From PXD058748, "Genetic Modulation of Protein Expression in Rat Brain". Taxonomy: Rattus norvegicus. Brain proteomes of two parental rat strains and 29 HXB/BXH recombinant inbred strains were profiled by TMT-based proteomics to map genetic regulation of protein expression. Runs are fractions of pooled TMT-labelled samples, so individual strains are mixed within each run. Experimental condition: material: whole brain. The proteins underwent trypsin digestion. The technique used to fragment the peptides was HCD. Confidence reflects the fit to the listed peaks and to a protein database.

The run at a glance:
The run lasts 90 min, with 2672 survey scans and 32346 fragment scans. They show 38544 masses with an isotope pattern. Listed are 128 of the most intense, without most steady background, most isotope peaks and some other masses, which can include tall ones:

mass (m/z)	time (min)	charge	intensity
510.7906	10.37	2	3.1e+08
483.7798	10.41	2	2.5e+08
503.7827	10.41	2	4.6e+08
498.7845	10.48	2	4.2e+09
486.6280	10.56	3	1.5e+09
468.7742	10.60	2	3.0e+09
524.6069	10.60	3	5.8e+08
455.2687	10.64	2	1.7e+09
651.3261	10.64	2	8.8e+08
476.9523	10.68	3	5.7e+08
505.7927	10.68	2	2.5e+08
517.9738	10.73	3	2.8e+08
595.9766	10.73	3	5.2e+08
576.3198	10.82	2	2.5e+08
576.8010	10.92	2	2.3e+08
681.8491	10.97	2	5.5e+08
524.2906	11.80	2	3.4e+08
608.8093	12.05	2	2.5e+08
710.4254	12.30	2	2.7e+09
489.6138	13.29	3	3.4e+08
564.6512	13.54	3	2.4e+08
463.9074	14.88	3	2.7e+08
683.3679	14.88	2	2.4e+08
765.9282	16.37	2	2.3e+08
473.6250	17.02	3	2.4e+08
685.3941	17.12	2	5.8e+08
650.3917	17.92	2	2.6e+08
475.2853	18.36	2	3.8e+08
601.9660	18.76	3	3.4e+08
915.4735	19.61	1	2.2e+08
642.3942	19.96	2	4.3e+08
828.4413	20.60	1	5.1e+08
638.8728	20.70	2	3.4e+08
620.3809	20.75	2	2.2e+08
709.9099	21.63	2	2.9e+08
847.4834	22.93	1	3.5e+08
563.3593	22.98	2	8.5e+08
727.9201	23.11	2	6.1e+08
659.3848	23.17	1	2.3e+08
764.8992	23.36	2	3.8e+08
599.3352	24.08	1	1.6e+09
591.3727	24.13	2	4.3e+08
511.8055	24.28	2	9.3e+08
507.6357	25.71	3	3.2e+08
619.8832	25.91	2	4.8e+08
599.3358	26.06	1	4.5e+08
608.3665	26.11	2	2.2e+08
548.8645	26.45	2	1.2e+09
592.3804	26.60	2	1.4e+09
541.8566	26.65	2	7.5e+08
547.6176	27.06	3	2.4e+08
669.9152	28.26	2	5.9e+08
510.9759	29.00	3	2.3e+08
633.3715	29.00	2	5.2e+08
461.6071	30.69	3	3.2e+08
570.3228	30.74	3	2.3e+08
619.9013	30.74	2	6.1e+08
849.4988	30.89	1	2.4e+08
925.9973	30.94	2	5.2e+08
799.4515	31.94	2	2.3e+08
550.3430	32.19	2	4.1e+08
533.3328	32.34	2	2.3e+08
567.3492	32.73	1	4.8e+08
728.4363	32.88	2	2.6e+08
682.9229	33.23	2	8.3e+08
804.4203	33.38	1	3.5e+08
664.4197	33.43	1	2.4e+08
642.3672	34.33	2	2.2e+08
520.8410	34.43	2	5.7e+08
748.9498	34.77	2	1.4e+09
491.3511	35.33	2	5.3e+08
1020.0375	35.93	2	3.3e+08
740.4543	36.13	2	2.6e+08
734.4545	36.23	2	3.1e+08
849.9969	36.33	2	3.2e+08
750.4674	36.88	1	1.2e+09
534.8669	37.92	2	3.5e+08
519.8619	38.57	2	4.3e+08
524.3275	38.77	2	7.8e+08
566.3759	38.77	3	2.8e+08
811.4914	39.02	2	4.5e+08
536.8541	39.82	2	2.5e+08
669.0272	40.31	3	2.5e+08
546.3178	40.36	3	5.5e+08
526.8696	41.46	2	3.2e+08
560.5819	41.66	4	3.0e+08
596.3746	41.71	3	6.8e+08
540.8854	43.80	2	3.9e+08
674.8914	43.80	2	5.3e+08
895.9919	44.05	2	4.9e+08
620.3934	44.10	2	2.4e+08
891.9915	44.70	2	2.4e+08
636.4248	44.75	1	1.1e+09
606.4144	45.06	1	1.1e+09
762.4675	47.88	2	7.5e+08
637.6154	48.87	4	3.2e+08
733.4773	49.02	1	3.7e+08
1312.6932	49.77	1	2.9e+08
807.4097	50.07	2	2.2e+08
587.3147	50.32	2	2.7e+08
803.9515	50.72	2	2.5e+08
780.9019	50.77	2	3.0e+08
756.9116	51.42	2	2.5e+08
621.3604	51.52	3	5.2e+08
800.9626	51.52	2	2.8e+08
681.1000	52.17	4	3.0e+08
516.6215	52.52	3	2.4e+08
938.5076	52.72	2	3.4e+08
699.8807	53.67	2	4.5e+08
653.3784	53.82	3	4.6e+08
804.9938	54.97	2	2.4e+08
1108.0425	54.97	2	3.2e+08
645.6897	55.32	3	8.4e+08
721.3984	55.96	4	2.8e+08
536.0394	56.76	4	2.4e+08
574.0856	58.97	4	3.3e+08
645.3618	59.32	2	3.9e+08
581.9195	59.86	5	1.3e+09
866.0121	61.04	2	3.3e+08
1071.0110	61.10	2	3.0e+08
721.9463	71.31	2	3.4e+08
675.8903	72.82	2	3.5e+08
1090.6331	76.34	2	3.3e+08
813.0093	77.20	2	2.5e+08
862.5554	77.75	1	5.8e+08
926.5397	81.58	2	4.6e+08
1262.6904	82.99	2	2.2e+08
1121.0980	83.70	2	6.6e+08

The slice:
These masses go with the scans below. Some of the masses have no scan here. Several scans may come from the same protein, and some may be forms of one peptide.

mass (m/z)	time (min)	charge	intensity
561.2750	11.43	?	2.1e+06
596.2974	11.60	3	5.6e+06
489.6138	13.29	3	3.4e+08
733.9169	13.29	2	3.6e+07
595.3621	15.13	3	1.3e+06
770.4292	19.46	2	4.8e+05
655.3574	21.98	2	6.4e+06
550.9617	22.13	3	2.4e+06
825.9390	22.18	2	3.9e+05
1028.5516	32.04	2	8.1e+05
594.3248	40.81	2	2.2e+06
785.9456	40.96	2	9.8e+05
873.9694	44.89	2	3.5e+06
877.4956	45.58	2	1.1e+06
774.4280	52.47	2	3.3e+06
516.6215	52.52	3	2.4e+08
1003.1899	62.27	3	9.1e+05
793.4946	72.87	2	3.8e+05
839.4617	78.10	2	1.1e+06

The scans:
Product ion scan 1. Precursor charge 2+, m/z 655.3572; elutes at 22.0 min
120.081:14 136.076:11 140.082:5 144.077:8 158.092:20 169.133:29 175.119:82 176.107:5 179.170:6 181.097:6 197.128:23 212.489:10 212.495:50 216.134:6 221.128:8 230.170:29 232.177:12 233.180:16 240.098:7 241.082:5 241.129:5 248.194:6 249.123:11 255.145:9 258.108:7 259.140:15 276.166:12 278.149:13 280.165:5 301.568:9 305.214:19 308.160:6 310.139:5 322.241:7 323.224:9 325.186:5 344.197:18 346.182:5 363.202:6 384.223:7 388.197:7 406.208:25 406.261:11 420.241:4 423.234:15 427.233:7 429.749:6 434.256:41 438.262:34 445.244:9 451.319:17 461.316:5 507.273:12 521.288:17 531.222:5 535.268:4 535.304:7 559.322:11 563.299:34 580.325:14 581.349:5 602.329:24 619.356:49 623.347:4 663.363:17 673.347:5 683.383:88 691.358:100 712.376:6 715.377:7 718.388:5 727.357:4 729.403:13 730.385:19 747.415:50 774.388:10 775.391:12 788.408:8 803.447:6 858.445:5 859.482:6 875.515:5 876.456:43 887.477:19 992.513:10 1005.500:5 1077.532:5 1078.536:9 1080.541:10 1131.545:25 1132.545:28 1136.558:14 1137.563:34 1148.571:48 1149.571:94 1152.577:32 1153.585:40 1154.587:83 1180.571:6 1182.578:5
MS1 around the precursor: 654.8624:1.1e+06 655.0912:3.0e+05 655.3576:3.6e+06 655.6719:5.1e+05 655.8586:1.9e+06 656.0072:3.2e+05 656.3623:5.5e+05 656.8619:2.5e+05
Sequence: (tmtpro)-EEQPVFTR
Conf.: confident
Lower-ranked matches: n/a
From: Proline-rich coiled-coil 2C (Prrc2c, A0ABK0LXS5)
Fragment ions:
- 120.081: imm F
- 158.092: y_1-NH3
- 175.119: y_1
- 259.140: y_2-NH3
- 276.166: y_2
- 305.214: intact tag
- 325.186: QPV internal
- 344.197: PVF internal
- 406.208: y_3-NH3
- 406.261: a_1
- 423.234: y_3
- 434.256: b_1
- 445.244: PVFT internal
- 535.304: a_2
- 563.299: b_2
- 602.329: y_5-NH3
- 619.356: y_5
- 663.363: a_3
- 673.347: b_3-H2O
- 691.358: b_3
- 729.403: y_6-H2O
- 730.385: y_6-NH3
- 747.415: y_6
- 788.408: b_4
- 858.445: y_7-H2O
- 859.482: a_5
- 876.456: y_7
- 887.477: b_5

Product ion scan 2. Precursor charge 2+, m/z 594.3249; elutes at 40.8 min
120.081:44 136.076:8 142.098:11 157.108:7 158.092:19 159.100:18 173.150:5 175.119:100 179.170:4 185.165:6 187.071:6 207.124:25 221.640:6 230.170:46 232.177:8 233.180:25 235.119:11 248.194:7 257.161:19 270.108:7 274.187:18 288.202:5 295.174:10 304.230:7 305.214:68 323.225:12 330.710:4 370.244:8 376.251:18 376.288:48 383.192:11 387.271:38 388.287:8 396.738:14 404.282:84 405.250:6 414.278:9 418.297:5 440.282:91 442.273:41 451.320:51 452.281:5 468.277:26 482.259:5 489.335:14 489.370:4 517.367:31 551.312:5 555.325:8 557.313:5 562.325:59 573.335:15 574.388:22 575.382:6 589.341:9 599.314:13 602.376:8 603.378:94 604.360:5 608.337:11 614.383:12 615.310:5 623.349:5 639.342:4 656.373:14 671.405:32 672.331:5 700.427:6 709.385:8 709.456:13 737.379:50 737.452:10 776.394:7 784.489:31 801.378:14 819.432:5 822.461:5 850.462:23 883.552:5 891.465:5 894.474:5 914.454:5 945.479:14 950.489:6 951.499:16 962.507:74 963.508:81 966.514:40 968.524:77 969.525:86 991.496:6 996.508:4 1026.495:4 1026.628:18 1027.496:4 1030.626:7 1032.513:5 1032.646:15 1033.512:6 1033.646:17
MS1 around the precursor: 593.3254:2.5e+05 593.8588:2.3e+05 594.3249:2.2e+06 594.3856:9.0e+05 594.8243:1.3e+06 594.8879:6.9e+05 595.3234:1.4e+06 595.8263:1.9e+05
Sequence: (tmtpro)-YM(ox)GELVR
Conf.: confident
Lower-ranked matches: n/a
From: Hexokinase-1 (Hk1, P05708) (or a close relative)
Fragment ions:
- 136.076: imm Y
- 157.108: y_1-H2O
- 158.092: y_1-NH3
- 175.119: y_1
- 257.161: y_2-NH3
- 274.187: y_2
- 305.214: intact tag
- 370.244: y_3-NH3
- 387.271: y_3
- 440.282: a_1
- 468.277: b_1
- 551.312: b_2-CH4SO
- 555.325: y_5-H2O
- 562.325: parent-CH4SO 2+
- 573.335: y_5
- 608.337: b_3-CH4SO
- 615.310: b_2
- 656.373: y_6-CH4SO
- 672.331: b_3
- 737.379: b_4-CH4SO
- 801.378: b_4
- 850.462: b_5-CH4SO
- 914.454: b_5

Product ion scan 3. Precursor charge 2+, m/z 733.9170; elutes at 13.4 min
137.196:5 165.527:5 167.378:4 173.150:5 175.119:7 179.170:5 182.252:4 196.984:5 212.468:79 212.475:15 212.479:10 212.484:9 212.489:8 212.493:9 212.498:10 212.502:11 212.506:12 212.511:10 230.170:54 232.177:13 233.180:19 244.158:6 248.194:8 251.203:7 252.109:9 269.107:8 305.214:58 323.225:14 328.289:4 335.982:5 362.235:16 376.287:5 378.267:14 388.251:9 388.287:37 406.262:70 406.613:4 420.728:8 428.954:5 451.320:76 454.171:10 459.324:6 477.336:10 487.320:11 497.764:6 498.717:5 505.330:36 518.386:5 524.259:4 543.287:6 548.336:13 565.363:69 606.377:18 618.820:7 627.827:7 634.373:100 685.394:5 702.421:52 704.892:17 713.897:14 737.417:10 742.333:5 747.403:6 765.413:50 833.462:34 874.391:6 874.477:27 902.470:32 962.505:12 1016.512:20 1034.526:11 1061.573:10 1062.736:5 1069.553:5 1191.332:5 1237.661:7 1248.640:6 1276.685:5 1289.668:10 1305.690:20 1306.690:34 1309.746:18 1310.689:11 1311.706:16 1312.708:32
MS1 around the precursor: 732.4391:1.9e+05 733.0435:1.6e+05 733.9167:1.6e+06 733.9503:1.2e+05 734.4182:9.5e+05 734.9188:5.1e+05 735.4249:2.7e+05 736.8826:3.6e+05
Sequence: (tmtpro)-TVEMHNK(tmtpro)
Conf.: confident
Lower-ranked matches: n/a
From: Hexokinase-1 (Hk1, P05708)
Fragment ions:
- 252.109: HN internal
- 269.107: MH internal
- 305.214: intact tag
- 378.267: a_1
- 406.262: b_1
- 451.320: y_1
- 477.336: a_2
- 487.320: b_2-H2O
- 505.330: b_2
- 548.336: y_2-NH3
- 565.363: y_2
- 606.377: a_3
- 634.373: b_3
- 685.394: y_3-NH3
- 702.421: y_3
- 737.417: a_4
- 747.403: b_4-H2O
- 765.413: b_4
- 833.462: y_4
- 874.477: a_5
- 902.470: b_5
- 962.505: y_5
- 1016.512: b_6
- 1061.573: y_6

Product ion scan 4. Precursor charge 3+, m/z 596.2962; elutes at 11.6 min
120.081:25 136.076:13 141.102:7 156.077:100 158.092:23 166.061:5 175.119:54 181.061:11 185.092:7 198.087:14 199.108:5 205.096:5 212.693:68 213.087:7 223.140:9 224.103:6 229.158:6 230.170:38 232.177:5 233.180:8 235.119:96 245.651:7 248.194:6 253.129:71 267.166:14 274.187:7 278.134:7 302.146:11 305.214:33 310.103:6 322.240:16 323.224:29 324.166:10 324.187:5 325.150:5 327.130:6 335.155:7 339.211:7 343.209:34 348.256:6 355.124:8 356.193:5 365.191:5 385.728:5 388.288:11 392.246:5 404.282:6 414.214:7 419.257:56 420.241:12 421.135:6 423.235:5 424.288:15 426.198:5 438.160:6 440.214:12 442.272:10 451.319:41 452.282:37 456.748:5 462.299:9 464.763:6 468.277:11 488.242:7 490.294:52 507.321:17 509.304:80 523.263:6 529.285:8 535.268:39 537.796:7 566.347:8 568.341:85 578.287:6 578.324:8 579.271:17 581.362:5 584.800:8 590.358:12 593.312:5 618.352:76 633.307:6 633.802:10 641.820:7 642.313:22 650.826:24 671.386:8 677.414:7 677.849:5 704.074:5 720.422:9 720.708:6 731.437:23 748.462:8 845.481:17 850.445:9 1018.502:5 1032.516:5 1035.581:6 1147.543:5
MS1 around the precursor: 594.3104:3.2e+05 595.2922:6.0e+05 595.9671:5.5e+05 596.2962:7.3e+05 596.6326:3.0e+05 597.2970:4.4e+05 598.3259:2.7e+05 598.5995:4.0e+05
Sequence: (tmtpro)-NAQLNM(ox)EQDVAPH
Conf.: confident
Lower-ranked matches: n/a
From: Nicotinamide phosphoribosyltransferase (Nampt, Q80Z29)
Fragment ions:
- 156.077: y_1
- 235.119: y_2-H2O
- 253.129: y_2
- 305.214: intact tag
- 324.166: y_3
- 325.150: y_6-NH3 2+
- 356.193: QLN internal
- 419.257: b_1
- 423.235: y_4
- 462.299: a_2
- 490.294: b_2
- 590.358: a_3
- 618.352: b_3
- 731.437: b_4
- 845.481: b_5

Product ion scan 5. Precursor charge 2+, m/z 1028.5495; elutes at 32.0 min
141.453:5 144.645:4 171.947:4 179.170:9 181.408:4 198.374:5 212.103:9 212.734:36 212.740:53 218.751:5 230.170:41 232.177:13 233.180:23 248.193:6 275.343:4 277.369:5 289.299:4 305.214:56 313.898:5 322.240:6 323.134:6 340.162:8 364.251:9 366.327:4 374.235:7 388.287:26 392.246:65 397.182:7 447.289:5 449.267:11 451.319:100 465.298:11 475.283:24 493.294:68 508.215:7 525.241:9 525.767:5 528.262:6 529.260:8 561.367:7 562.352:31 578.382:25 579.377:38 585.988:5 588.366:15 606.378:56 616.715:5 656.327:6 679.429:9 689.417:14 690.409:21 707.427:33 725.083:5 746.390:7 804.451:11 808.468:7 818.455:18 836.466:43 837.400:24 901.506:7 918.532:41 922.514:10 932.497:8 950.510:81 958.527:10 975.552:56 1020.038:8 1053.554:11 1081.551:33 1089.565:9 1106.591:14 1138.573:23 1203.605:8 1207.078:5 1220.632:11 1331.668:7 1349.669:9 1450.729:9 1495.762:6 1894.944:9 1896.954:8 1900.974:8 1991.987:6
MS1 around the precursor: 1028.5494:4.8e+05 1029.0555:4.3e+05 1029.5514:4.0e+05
Sequence: (tmtpro)-STLTENMGPNQQK(tmtpro)
Conf.: confident
Lower-ranked matches: n/a
From: E3 SUMO-protein ligase RanBP2 (Ranbp2, A0A8I5YC36)
Fragment ions:
- 212.103: PN internal
- 305.214: intact tag
- 340.162: PNQ internal
- 364.251: a_1
- 392.246: b_1
- 397.182: GPNQ internal
- 451.319: y_1
- 465.298: a_2
- 475.283: b_2-H2O
- 493.294: b_2
- 561.367: y_2-H2O
- 562.352: y_2-NH3
- 578.382: a_3
- 579.377: y_2
- 588.366: b_3-H2O
- 606.378: b_3
- 679.429: a_4
- 689.417: b_4-H2O
- 690.409: y_3-NH3
- 707.427: b_4
- 804.451: y_4-NH3
- 808.468: a_5
- 818.455: b_5-H2O
- 836.466: b_5
- 901.506: y_5-NH3
- 918.532: y_5
- 922.514: a_6
- 932.497: b_6-H2O
- 950.510: b_6
- 958.527: y_6-NH3
- 975.552: y_6
- 1020.038: parent-NH3 2+
- 1053.554: a_7
- 1081.551: b_7
- 1089.565: y_7-NH3
- 1106.591: y_7
- 1138.573: b_8
- 1203.605: y_8-NH3
- 1220.632: y_8
- 1331.668: b_10-H2O
- 1349.669: b_10
- 1450.729: y_10

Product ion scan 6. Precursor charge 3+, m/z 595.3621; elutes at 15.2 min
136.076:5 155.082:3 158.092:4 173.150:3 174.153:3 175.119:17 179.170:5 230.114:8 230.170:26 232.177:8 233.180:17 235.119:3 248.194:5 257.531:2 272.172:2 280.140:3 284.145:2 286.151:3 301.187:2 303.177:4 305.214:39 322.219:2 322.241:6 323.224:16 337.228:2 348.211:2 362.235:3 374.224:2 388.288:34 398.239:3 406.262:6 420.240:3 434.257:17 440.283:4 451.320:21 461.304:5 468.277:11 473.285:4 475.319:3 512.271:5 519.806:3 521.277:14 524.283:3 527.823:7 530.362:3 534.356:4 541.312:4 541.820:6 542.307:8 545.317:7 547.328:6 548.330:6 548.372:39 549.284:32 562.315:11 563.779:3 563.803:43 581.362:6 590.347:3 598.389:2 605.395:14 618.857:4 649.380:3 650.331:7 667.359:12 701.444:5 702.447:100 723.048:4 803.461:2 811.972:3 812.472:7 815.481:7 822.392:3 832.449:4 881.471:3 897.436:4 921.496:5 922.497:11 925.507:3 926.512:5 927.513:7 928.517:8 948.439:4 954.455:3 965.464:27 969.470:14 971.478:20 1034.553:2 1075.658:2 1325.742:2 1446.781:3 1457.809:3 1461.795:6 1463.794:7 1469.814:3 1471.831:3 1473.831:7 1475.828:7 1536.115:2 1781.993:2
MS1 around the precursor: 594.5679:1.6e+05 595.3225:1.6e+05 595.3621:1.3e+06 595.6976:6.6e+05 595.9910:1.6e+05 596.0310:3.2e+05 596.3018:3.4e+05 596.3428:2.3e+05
Sequence: (tmtpro)-EDTK(tmtpro)PGPK(tmtpro)
Conf.: confident
Lower-ranked matches: n/a
From: Proline-rich coiled-coil 2C (Prrc2c, A0ABK0LXS5)
Fragment ions:
- 305.214: intact tag
- 406.262: a_1
- 434.257: b_1
- 451.320: y_1
- 530.362: y_2-H2O
- 541.820: b_4 2+
- 548.372: y_2
- 549.284: b_2
- 590.347: b_5 2+
- 605.395: y_3
- 618.857: b_6 2+
- 649.380: DTK(tmtpro) internal
- 650.331: b_3
- 702.447: y_4

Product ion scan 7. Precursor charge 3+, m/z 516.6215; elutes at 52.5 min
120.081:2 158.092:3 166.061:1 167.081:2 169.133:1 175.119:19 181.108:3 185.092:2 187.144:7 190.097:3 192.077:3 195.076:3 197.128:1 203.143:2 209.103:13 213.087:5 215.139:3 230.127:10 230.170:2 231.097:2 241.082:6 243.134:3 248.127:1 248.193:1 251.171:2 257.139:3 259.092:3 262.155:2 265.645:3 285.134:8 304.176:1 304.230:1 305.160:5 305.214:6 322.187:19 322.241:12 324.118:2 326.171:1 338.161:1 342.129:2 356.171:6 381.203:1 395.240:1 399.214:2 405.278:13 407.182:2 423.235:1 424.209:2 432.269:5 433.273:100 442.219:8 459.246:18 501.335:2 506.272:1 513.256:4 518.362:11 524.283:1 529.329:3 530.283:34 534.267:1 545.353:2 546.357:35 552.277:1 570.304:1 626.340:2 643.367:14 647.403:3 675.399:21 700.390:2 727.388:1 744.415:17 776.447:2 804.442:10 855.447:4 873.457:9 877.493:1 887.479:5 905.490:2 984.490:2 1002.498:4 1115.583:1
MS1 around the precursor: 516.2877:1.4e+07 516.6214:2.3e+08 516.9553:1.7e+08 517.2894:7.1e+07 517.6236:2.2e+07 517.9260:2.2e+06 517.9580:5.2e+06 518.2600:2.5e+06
Sequence: (tmtpro)-QIEETLAHFR
Conf.: confident
Lower-ranked matches: n/a
From: Hexokinase-1 (Hk1, P05708)
Fragment ions:
- 120.081: imm F
- 158.092: y_1-NH3
- 175.119: y_1
- 181.108: AH-CO internal
- 187.144: TL-CO internal
- 197.128: TL-H2O internal
- 209.103: AH internal
- 213.087: ET-H2O internal
- 215.139: TL internal
- 230.127: y_3 2+
- 231.097: ET internal
- 241.082: EE-H2O internal
- 243.134: IE internal
- 257.139: HF-CO internal
- 259.092: EE internal
- 265.645: y_4 2+
- 285.134: HF internal
- 304.176: y_2-H2O
- 305.160: y_2-NH3
- 305.214: intact tag
- 322.187: y_2
- 356.171: AHF internal
- 405.278: a_1
- 423.235: TLAH internal
- 433.273: b_1
- 442.219: y_3-NH3
- 459.246: y_3
- 513.256: y_4-NH3
- 518.362: a_2
- 529.329: b_2-NH3
- 530.283: y_4
- 546.357: b_2
- 626.340: y_5-NH3
- 643.367: y_5
- 647.403: a_3
- 675.399: b_3
- 727.388: y_6-NH3
- 744.415: y_6
- 776.447: a_4
- 804.442: b_4
- 855.447: y_7-H2O
- 873.457: y_7
- 877.493: a_5
- 887.479: b_5-H2O
- 905.490: b_5
- 984.490: y_8-H2O
- 1002.498: y_8
- 1115.583: y_9

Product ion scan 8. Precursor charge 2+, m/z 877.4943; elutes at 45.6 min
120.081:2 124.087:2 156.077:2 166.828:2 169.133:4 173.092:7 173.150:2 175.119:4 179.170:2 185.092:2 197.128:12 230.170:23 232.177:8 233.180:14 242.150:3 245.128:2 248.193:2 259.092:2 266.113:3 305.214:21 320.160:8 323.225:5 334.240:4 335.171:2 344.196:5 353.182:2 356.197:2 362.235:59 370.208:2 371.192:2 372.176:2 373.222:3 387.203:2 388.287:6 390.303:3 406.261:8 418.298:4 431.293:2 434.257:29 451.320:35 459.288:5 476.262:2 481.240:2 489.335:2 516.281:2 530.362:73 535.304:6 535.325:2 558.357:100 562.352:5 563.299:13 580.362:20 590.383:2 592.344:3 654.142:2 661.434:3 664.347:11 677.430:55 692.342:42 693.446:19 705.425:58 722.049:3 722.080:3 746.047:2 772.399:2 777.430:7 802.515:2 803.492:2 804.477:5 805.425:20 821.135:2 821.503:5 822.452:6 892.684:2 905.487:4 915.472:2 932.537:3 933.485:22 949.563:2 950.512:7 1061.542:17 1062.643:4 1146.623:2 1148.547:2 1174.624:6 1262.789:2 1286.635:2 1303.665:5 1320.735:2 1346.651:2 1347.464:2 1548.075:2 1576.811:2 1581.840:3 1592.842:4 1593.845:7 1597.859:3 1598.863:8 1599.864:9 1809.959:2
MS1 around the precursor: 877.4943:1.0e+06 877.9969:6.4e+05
Sequence: (tmtpro)-EEELQQLEK(tmtpro)
Conf.: confident
Lower-ranked matches: n/a
From: Golgin subfamily A member 1 (Golga1, A6JEW1)
Fragment ions:
- 305.214: intact tag
- 353.182: ELQ-H2O internal
- 370.208: LQQ internal
- 371.192: ELQ internal
- 372.176: EEL internal
- 406.261: a_1
- 434.257: b_1
- 451.320: y_1
- 535.304: a_2
- 562.352: y_2-H2O
- 563.299: b_2
- 580.362: y_2
- 664.347: a_3
- 692.342: b_3
- 693.446: y_3
- 777.430: a_4
- 803.492: y_4-H2O
- 804.477: y_4-NH3
- 805.425: b_4
- 821.503: y_4
- 905.487: a_5
- 915.472: b_5-H2O
- 932.537: y_5-NH3
- 933.485: b_5
- 949.563: y_5
- 1061.542: b_6
- 1062.643: y_6
- 1174.624: b_7
- 1286.635: b_8-NH3
- 1303.665: b_8
- 1320.735: y_8

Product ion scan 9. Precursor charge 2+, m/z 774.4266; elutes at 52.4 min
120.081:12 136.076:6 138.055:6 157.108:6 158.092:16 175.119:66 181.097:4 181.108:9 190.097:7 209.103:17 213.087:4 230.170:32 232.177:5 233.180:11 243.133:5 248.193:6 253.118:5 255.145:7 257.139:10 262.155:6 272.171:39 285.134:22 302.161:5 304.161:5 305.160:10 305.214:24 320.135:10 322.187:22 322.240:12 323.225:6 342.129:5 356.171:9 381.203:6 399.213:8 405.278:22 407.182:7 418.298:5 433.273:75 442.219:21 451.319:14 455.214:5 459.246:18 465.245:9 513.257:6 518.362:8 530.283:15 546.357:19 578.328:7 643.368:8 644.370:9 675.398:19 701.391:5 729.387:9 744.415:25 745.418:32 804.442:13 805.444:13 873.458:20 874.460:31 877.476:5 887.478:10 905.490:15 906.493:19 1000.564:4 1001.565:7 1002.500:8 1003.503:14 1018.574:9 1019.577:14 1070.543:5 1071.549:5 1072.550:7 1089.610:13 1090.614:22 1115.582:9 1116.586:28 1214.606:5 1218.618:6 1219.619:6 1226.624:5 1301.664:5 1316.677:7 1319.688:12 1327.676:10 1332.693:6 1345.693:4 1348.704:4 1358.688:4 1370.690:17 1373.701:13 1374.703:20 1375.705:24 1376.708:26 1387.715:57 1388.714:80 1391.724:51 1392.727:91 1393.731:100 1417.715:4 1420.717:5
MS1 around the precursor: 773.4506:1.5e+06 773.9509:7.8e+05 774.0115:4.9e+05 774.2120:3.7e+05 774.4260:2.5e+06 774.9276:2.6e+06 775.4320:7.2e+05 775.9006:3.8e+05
Same neutral mass as scan 7, in a different charge state and at about the same time. Recurring here: that scan's y_2, y_3, y_4, y_5, y_6, y_7, y_8 and y_9.
Sequence: (tmtpro)-QIEETLAHFR
Conf.: confident
Lower-ranked matches: n/a
From: Hexokinase-1 (Hk1, P05708)
Fragment ions:
- 120.081: imm F
- 157.108: y_1-H2O
- 158.092: y_1-NH3
- 175.119: y_1
- 305.160: y_2-NH3
- 305.214: intact tag
- 322.187: y_2
- 356.171: AHF internal
- 405.278: a_1
- 433.273: b_1
- 442.219: y_3-NH3
- 459.246: y_3
- 513.257: y_4-NH3
- 518.362: a_2
- 530.283: y_4
- 546.357: b_2
- 643.368: y_5
- 675.398: b_3
- 744.415: y_6
- 804.442: b_4
- 805.444: b_4 isotope
- 873.458: y_7
- 887.478: b_5-H2O
- 905.490: b_5
- 1000.564: b_6-H2O
- 1002.500: y_8
- 1018.574: b_6
- 1089.610: b_7
- 1115.582: y_9

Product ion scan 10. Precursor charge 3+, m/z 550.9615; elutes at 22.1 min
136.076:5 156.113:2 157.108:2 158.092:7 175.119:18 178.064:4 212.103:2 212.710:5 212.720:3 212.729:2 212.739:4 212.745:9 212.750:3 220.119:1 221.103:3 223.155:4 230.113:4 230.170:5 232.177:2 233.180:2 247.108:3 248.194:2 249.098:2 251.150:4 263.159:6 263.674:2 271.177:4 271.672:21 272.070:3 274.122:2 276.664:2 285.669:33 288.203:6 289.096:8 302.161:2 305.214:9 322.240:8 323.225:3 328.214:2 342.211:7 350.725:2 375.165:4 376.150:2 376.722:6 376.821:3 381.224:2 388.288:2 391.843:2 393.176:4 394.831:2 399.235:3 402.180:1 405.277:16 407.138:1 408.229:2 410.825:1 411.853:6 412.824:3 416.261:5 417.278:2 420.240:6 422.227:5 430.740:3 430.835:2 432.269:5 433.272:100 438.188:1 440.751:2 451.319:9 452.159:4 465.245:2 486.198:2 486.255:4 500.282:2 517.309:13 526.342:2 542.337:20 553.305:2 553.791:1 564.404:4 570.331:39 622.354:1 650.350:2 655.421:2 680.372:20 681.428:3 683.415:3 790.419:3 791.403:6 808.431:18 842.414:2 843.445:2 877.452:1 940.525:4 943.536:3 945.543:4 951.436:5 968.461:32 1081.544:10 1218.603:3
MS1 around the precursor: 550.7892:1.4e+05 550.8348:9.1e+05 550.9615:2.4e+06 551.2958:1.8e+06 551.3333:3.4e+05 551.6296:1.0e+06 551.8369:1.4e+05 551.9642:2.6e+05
Sequence: (tmtpro)-QHLC(cam)QYTQLR
Conf.: confident
Lower-ranked matches: n/a
From: Growth arrest-specific protein 7 (Gas7, O55148)
Fragment ions:
- 136.076: imm Y
- 157.108: y_1-H2O
- 158.092: y_1-NH3
- 175.119: y_1
- 212.103: TQ-H2O internal
- 223.155: HL-CO internal
- 230.113: TQ internal
- 251.150: HL internal
- 271.177: y_2-NH3
- 274.122: LC(cam) internal
- 276.664: b_2-H2O 2+
- 285.669: b_2 2+
- 288.203: y_2
- 289.096: C(cam)Q internal
- 305.214: intact tag
- 342.211: b_3 2+
- 375.165: QYT-H2O internal
- 393.176: QYT internal
- 399.235: y_3-NH3
- 402.180: LC(cam)Q internal
- 405.277: a_1
- 416.261: y_3
- 422.227: b_4 2+
- 433.272: b_1
- 452.159: C(cam)QY internal
- 486.255: b_5 2+
- 500.282: y_4-NH3
- 517.309: y_4
- 542.337: a_2
- 553.305: b_2-NH3
- 570.331: b_2
- 655.421: a_3
- 680.372: y_5
- 683.415: b_3
- 790.419: y_6-H2O
- 791.403: y_6-NH3
- 808.431: y_6
- 843.445: b_4
- 951.436: y_7-NH3
- 968.461: y_7
- 1081.544: y_8
- 1218.603: y_9

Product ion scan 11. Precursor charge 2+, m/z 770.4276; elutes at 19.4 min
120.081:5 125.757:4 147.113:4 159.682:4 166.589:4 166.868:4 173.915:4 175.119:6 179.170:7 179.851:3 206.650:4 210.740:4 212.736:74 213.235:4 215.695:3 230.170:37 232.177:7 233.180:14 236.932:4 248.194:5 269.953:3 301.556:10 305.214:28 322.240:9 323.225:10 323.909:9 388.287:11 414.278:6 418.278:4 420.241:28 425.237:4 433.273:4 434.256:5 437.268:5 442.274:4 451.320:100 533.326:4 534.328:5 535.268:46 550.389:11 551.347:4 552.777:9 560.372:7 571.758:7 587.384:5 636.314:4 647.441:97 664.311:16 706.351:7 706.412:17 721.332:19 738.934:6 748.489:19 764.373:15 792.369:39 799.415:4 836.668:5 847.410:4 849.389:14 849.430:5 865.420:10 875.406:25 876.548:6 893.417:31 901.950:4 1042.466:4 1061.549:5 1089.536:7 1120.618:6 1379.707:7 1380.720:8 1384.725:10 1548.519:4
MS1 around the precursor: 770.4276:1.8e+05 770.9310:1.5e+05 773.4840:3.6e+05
Sequence: (tmtpro)-DDEGATPVK(tmtpro)
Conf.: confident
Lower-ranked matches: n/a
From: Ubiquitin carboxyl-terminal hydrolase 34 (Usp34, A0A8I5ZVK3)
Fragment ions:
- 305.214: intact tag
- 420.241: b_1
- 451.320: y_1
- 535.268: b_2
- 550.389: y_2
- 636.314: a_3
- 647.441: y_3
- 664.311: b_3
- 721.332: b_4
- 748.489: y_4
- 764.373: a_5
- 792.369: b_5
- 865.420: a_6
- 875.406: b_6-H2O
- 876.548: y_6
- 893.417: b_6
- 1061.549: a_8
- 1089.536: b_8
- 1120.618: y_8

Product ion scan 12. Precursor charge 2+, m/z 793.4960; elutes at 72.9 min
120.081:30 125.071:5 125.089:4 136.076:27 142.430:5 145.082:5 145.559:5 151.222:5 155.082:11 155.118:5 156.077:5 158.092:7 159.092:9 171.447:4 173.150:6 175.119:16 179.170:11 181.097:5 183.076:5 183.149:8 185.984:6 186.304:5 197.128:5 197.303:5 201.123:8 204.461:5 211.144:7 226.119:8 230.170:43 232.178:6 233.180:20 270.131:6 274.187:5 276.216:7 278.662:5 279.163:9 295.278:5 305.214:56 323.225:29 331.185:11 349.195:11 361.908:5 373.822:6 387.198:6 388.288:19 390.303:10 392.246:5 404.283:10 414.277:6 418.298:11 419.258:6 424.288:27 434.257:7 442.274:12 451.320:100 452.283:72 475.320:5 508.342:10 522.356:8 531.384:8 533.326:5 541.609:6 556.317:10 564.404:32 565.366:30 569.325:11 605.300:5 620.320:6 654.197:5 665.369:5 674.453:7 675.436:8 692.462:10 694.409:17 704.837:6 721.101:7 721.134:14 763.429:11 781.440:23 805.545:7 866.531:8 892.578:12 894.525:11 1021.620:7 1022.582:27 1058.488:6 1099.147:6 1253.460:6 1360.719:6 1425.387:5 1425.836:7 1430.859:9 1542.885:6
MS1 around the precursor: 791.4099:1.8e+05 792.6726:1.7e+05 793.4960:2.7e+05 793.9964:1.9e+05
Sequence: (tmtpro)-FLESLQLK(tmtpro)
Conf.: leaning
Lower-ranked matches: n/a
Fragment ions:
- 120.081: imm F
- 305.214: intact tag
- 424.288: a_1
- 451.320: y_1
- 452.283: b_1
- 564.404: y_2
- 565.366: b_2
- 674.453: y_3-H2O
- 675.436: y_3-NH3
- 692.462: y_3
- 694.409: b_3
- 763.429: b_4-H2O
- 781.440: b_4
- 805.545: y_4
- 866.531: a_5
- 892.578: y_5
- 894.525: b_5
- 1021.620: y_6
- 1022.582: b_6

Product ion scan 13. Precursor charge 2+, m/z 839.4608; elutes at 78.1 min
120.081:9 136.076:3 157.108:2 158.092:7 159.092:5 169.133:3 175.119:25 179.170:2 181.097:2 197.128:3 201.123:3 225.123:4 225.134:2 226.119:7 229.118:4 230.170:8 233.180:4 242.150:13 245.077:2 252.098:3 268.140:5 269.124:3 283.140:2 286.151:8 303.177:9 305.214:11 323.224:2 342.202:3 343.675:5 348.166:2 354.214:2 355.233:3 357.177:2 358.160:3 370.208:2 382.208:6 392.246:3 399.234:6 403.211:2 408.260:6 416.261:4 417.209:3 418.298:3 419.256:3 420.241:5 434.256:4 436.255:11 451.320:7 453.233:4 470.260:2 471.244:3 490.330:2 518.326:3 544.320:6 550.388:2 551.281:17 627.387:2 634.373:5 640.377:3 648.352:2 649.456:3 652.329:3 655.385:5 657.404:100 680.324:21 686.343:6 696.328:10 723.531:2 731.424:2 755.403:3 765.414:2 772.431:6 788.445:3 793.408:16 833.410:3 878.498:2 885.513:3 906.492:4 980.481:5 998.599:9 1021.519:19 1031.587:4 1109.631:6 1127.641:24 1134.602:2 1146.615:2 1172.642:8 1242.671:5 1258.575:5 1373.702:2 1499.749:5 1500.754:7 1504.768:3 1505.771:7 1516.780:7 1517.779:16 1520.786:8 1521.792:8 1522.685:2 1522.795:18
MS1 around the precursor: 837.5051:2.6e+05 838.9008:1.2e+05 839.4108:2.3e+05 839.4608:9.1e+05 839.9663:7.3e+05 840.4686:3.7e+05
Sequence: (tmtpro)-MDELLDLQLQR
Conf.: confident
Lower-ranked matches: n/a
From: Pleckstrin homology domain containing A6 (Plekha6, A0A8I6AI30)
Fragment ions:
- 157.108: y_1-H2O
- 158.092: y_1-NH3
- 175.119: y_1
- 201.123: LD-CO internal
- 229.118: LD internal
- 242.150: LQ internal
- 245.077: DE internal
- 286.151: y_2-NH3
- 303.177: y_2
- 305.214: intact tag
- 342.202: LLD internal
- 355.233: LQL internal
- 357.177: DLQ internal
- 358.160: DEL internal
- 370.208: QLQ internal
- 399.234: y_3-NH3
- 408.260: a_1
- 416.261: y_3
- 434.256: y_7-H2O 2+
- 436.255: b_1
- 470.260: LDLQ internal
- 471.244: DELL internal
- 544.320: y_4
- 551.281: b_2
- 640.377: y_5-NH3
- 652.329: a_3
- 657.404: y_5
- 680.324: b_3
- 755.403: y_6-NH3
- 765.414: a_4
- 772.431: y_6
- 793.408: b_4
- 878.498: a_5
- 885.513: y_7
- 906.492: b_5
- 998.599: y_8
- 1021.519: b_6
- 1109.631: y_9-H2O
- 1127.641: y_9
- 1134.602: b_7
- 1242.671: y_10

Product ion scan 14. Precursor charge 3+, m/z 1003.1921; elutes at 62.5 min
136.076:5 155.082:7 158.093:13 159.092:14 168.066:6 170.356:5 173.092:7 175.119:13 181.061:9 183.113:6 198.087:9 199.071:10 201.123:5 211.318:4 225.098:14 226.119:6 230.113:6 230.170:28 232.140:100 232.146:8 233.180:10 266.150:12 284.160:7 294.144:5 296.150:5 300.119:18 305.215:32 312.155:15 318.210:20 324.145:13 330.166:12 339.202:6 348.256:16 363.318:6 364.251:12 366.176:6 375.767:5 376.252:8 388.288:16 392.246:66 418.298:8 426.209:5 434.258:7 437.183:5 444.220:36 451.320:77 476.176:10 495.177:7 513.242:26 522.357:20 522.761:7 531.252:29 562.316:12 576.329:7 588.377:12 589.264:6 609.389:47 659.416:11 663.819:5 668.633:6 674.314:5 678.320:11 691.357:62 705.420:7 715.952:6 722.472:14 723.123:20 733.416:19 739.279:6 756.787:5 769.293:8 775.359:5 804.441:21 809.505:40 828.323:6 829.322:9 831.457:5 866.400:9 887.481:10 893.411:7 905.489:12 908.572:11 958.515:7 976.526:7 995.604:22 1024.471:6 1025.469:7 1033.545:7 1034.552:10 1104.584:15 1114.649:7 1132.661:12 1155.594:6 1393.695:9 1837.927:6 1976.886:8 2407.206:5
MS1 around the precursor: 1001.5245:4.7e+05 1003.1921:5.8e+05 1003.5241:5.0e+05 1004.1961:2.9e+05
Sequence: (tmtpro)-SPSDITAGAGLDDGQWHSVSLSAK(tmtpro)
Conf.: confident
Lower-ranked matches: n/a
From: Contactin associated protein family member 4 (Cntnap4, A0ABK0L7V6)
Fragment ions:
- 159.092: imm W
- 230.113: TAG internal
- 300.119: PSD internal
- 305.215: intact tag
- 312.155: DIT-H2O internal
- 330.166: DIT internal
- 364.251: a_1
- 392.246: b_1
- 451.320: y_1
- 522.357: y_2
- 576.329: b_3
- 609.389: y_3
- 691.357: b_4
- 722.472: y_4
- 804.441: b_5
- 809.505: y_5
- 887.481: b_6-H2O
- 905.489: b_6
- 908.572: y_6
- 958.515: b_7-H2O
- 976.526: b_7
- 995.604: y_7
- 1033.545: b_8
- 1104.584: b_9
- 1114.649: y_8-H2O
- 1132.661: y_8

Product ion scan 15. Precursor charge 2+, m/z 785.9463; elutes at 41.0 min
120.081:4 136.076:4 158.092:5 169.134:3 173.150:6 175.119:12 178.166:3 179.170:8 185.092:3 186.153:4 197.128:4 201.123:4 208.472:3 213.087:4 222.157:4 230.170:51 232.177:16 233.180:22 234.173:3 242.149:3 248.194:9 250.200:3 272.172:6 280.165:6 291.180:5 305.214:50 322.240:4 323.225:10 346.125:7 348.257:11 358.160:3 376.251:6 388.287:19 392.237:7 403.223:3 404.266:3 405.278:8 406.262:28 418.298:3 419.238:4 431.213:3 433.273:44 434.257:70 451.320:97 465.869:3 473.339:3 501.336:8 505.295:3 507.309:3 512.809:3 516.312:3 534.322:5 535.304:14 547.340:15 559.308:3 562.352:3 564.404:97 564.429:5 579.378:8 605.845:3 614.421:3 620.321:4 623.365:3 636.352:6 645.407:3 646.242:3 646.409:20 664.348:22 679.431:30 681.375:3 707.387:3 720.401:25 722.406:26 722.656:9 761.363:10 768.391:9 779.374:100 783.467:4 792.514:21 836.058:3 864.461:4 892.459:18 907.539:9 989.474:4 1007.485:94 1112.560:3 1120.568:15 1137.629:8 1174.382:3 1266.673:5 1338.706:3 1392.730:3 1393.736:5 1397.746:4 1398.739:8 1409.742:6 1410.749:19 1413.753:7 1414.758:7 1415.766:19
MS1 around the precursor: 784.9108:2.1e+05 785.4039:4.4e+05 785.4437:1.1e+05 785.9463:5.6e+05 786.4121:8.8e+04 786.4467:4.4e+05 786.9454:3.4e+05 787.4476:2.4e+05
Sequence: (tmtpro)-ETEDIDLK(tmtpro)
Conf.: fairly confident
Lower-ranked matches: n/a
From: Disks large homolog 5 (Dlg5, A0A8I6GLX4)
Fragment ions:
- 305.214: intact tag
- 346.125: TED internal
- 358.160: EDI internal
- 406.262: a_1
- 434.257: b_1
- 451.320: y_1
- 507.309: a_2
- 535.304: b_2
- 564.404: y_2
- 636.352: a_3
- 664.348: b_3
- 679.431: y_3
- 761.363: b_4-H2O
- 779.374: b_4
- 792.514: y_4
- 864.461: a_5
- 892.459: b_5
- 907.539: y_5
- 989.474: b_6-H2O
- 1007.485: b_6
- 1120.568: b_7
- 1137.629: y_7

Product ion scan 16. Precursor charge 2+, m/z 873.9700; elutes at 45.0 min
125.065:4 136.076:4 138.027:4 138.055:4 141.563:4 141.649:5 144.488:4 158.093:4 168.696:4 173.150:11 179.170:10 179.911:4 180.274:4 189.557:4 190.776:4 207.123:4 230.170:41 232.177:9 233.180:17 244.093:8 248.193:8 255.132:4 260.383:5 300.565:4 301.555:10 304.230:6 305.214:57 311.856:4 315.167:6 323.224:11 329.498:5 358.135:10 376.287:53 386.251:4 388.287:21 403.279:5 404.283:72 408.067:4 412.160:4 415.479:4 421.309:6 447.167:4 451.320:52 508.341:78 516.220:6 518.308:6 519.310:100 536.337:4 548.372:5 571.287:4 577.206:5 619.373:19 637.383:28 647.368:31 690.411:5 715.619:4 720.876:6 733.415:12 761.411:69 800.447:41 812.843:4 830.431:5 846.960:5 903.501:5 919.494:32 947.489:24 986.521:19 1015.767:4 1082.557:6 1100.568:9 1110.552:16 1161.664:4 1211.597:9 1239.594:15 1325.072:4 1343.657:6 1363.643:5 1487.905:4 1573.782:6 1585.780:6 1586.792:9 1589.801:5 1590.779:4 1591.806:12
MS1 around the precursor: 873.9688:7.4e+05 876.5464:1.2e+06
Sequence: (tmtpro)-VDQNWYEGK(tmtpro)
Conf.: confident
Lower-ranked matches: n/a
From: Sorbin and SH3 domain-containing protein 2 (Sorbs2, O35413)
Fragment ions:
- 136.076: imm Y
- 244.093: DQ internal
- 305.214: intact tag
- 358.135: DQN internal
- 376.287: a_1
- 404.283: b_1
- 451.320: y_1
- 508.341: y_2
- 519.310: b_2
- 619.373: a_3
- 637.383: y_3
- 647.368: b_3
- 733.415: a_4
- 761.411: b_4
- 800.447: y_4
- 919.494: a_5
- 947.489: b_5
- 986.521: y_5
- 1082.557: y_6-H2O
- 1100.568: y_6
- 1110.552: b_6
- 1211.597: y_7-NH3
- 1239.594: b_7
- 1343.657: y_8

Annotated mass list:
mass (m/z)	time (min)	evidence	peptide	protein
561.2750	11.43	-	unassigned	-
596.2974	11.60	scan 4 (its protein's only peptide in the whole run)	(tmtpro)-NAQLNM(ox)EQDVAPH	Nampt (rests on one peptide)
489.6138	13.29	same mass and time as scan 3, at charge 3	(tmtpro)-TVEMHNK(tmtpro)	Hk1
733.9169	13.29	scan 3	(tmtpro)-TVEMHNK(tmtpro)	Hk1
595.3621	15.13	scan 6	(tmtpro)-EDTK(tmtpro)PGPK(tmtpro)	Prrc2c
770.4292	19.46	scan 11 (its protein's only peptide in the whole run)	(tmtpro)-DDEGATPVK(tmtpro)	Usp34 (rests on one peptide)
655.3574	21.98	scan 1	(tmtpro)-EEQPVFTR	Prrc2c
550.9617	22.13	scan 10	(tmtpro)-QHLC(cam)QYTQLR	Gas7
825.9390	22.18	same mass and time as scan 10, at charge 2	(tmtpro)-QHLC(cam)QYTQLR	Gas7
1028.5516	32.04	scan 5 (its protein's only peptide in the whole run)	(tmtpro)-STLTENMGPNQQK(tmtpro)	Ranbp2 (rests on one peptide)
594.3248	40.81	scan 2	(tmtpro)-YM(ox)GELVR	Hk1 (or a close relative)
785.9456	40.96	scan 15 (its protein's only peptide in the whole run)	(tmtpro)-ETEDIDLK(tmtpro)	Dlg5 (rests on one peptide)
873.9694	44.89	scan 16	(tmtpro)-VDQNWYEGK(tmtpro)	Sorbs2
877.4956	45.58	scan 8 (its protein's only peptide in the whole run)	(tmtpro)-EEELQQLEK(tmtpro)	Golga1 (rests on one peptide)
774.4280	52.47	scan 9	(tmtpro)-QIEETLAHFR	Hk1
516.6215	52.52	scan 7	(tmtpro)-QIEETLAHFR	Hk1
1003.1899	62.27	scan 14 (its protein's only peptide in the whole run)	(tmtpro)-SPSDITAGAGLDDGQWHSVSLSAK(tmtpro)	Cntnap4 (rests on one peptide)
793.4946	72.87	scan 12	(tmtpro)-FLESLQLK(tmtpro) (uncertain)	-
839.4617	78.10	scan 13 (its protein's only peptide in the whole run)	(tmtpro)-MDELLDLQLQR	Plekha6 (rests on one peptide)

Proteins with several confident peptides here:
- Scans 1 and 6: 2 peptides of Proline-rich coiled-coil 2C (Prrc2c, A0ABK0LXS5). These scans cover residues 606-613 and 1617-1624 of its 2864 residues.
- Scans 2, 3, 7 and 9: 3 peptides of Hexokinase-1 (Hk1, P05708). These scans cover residues 301-307, 469-478 and 552-558 of its 918 residues. 1 of the peptides could also come from a close relative.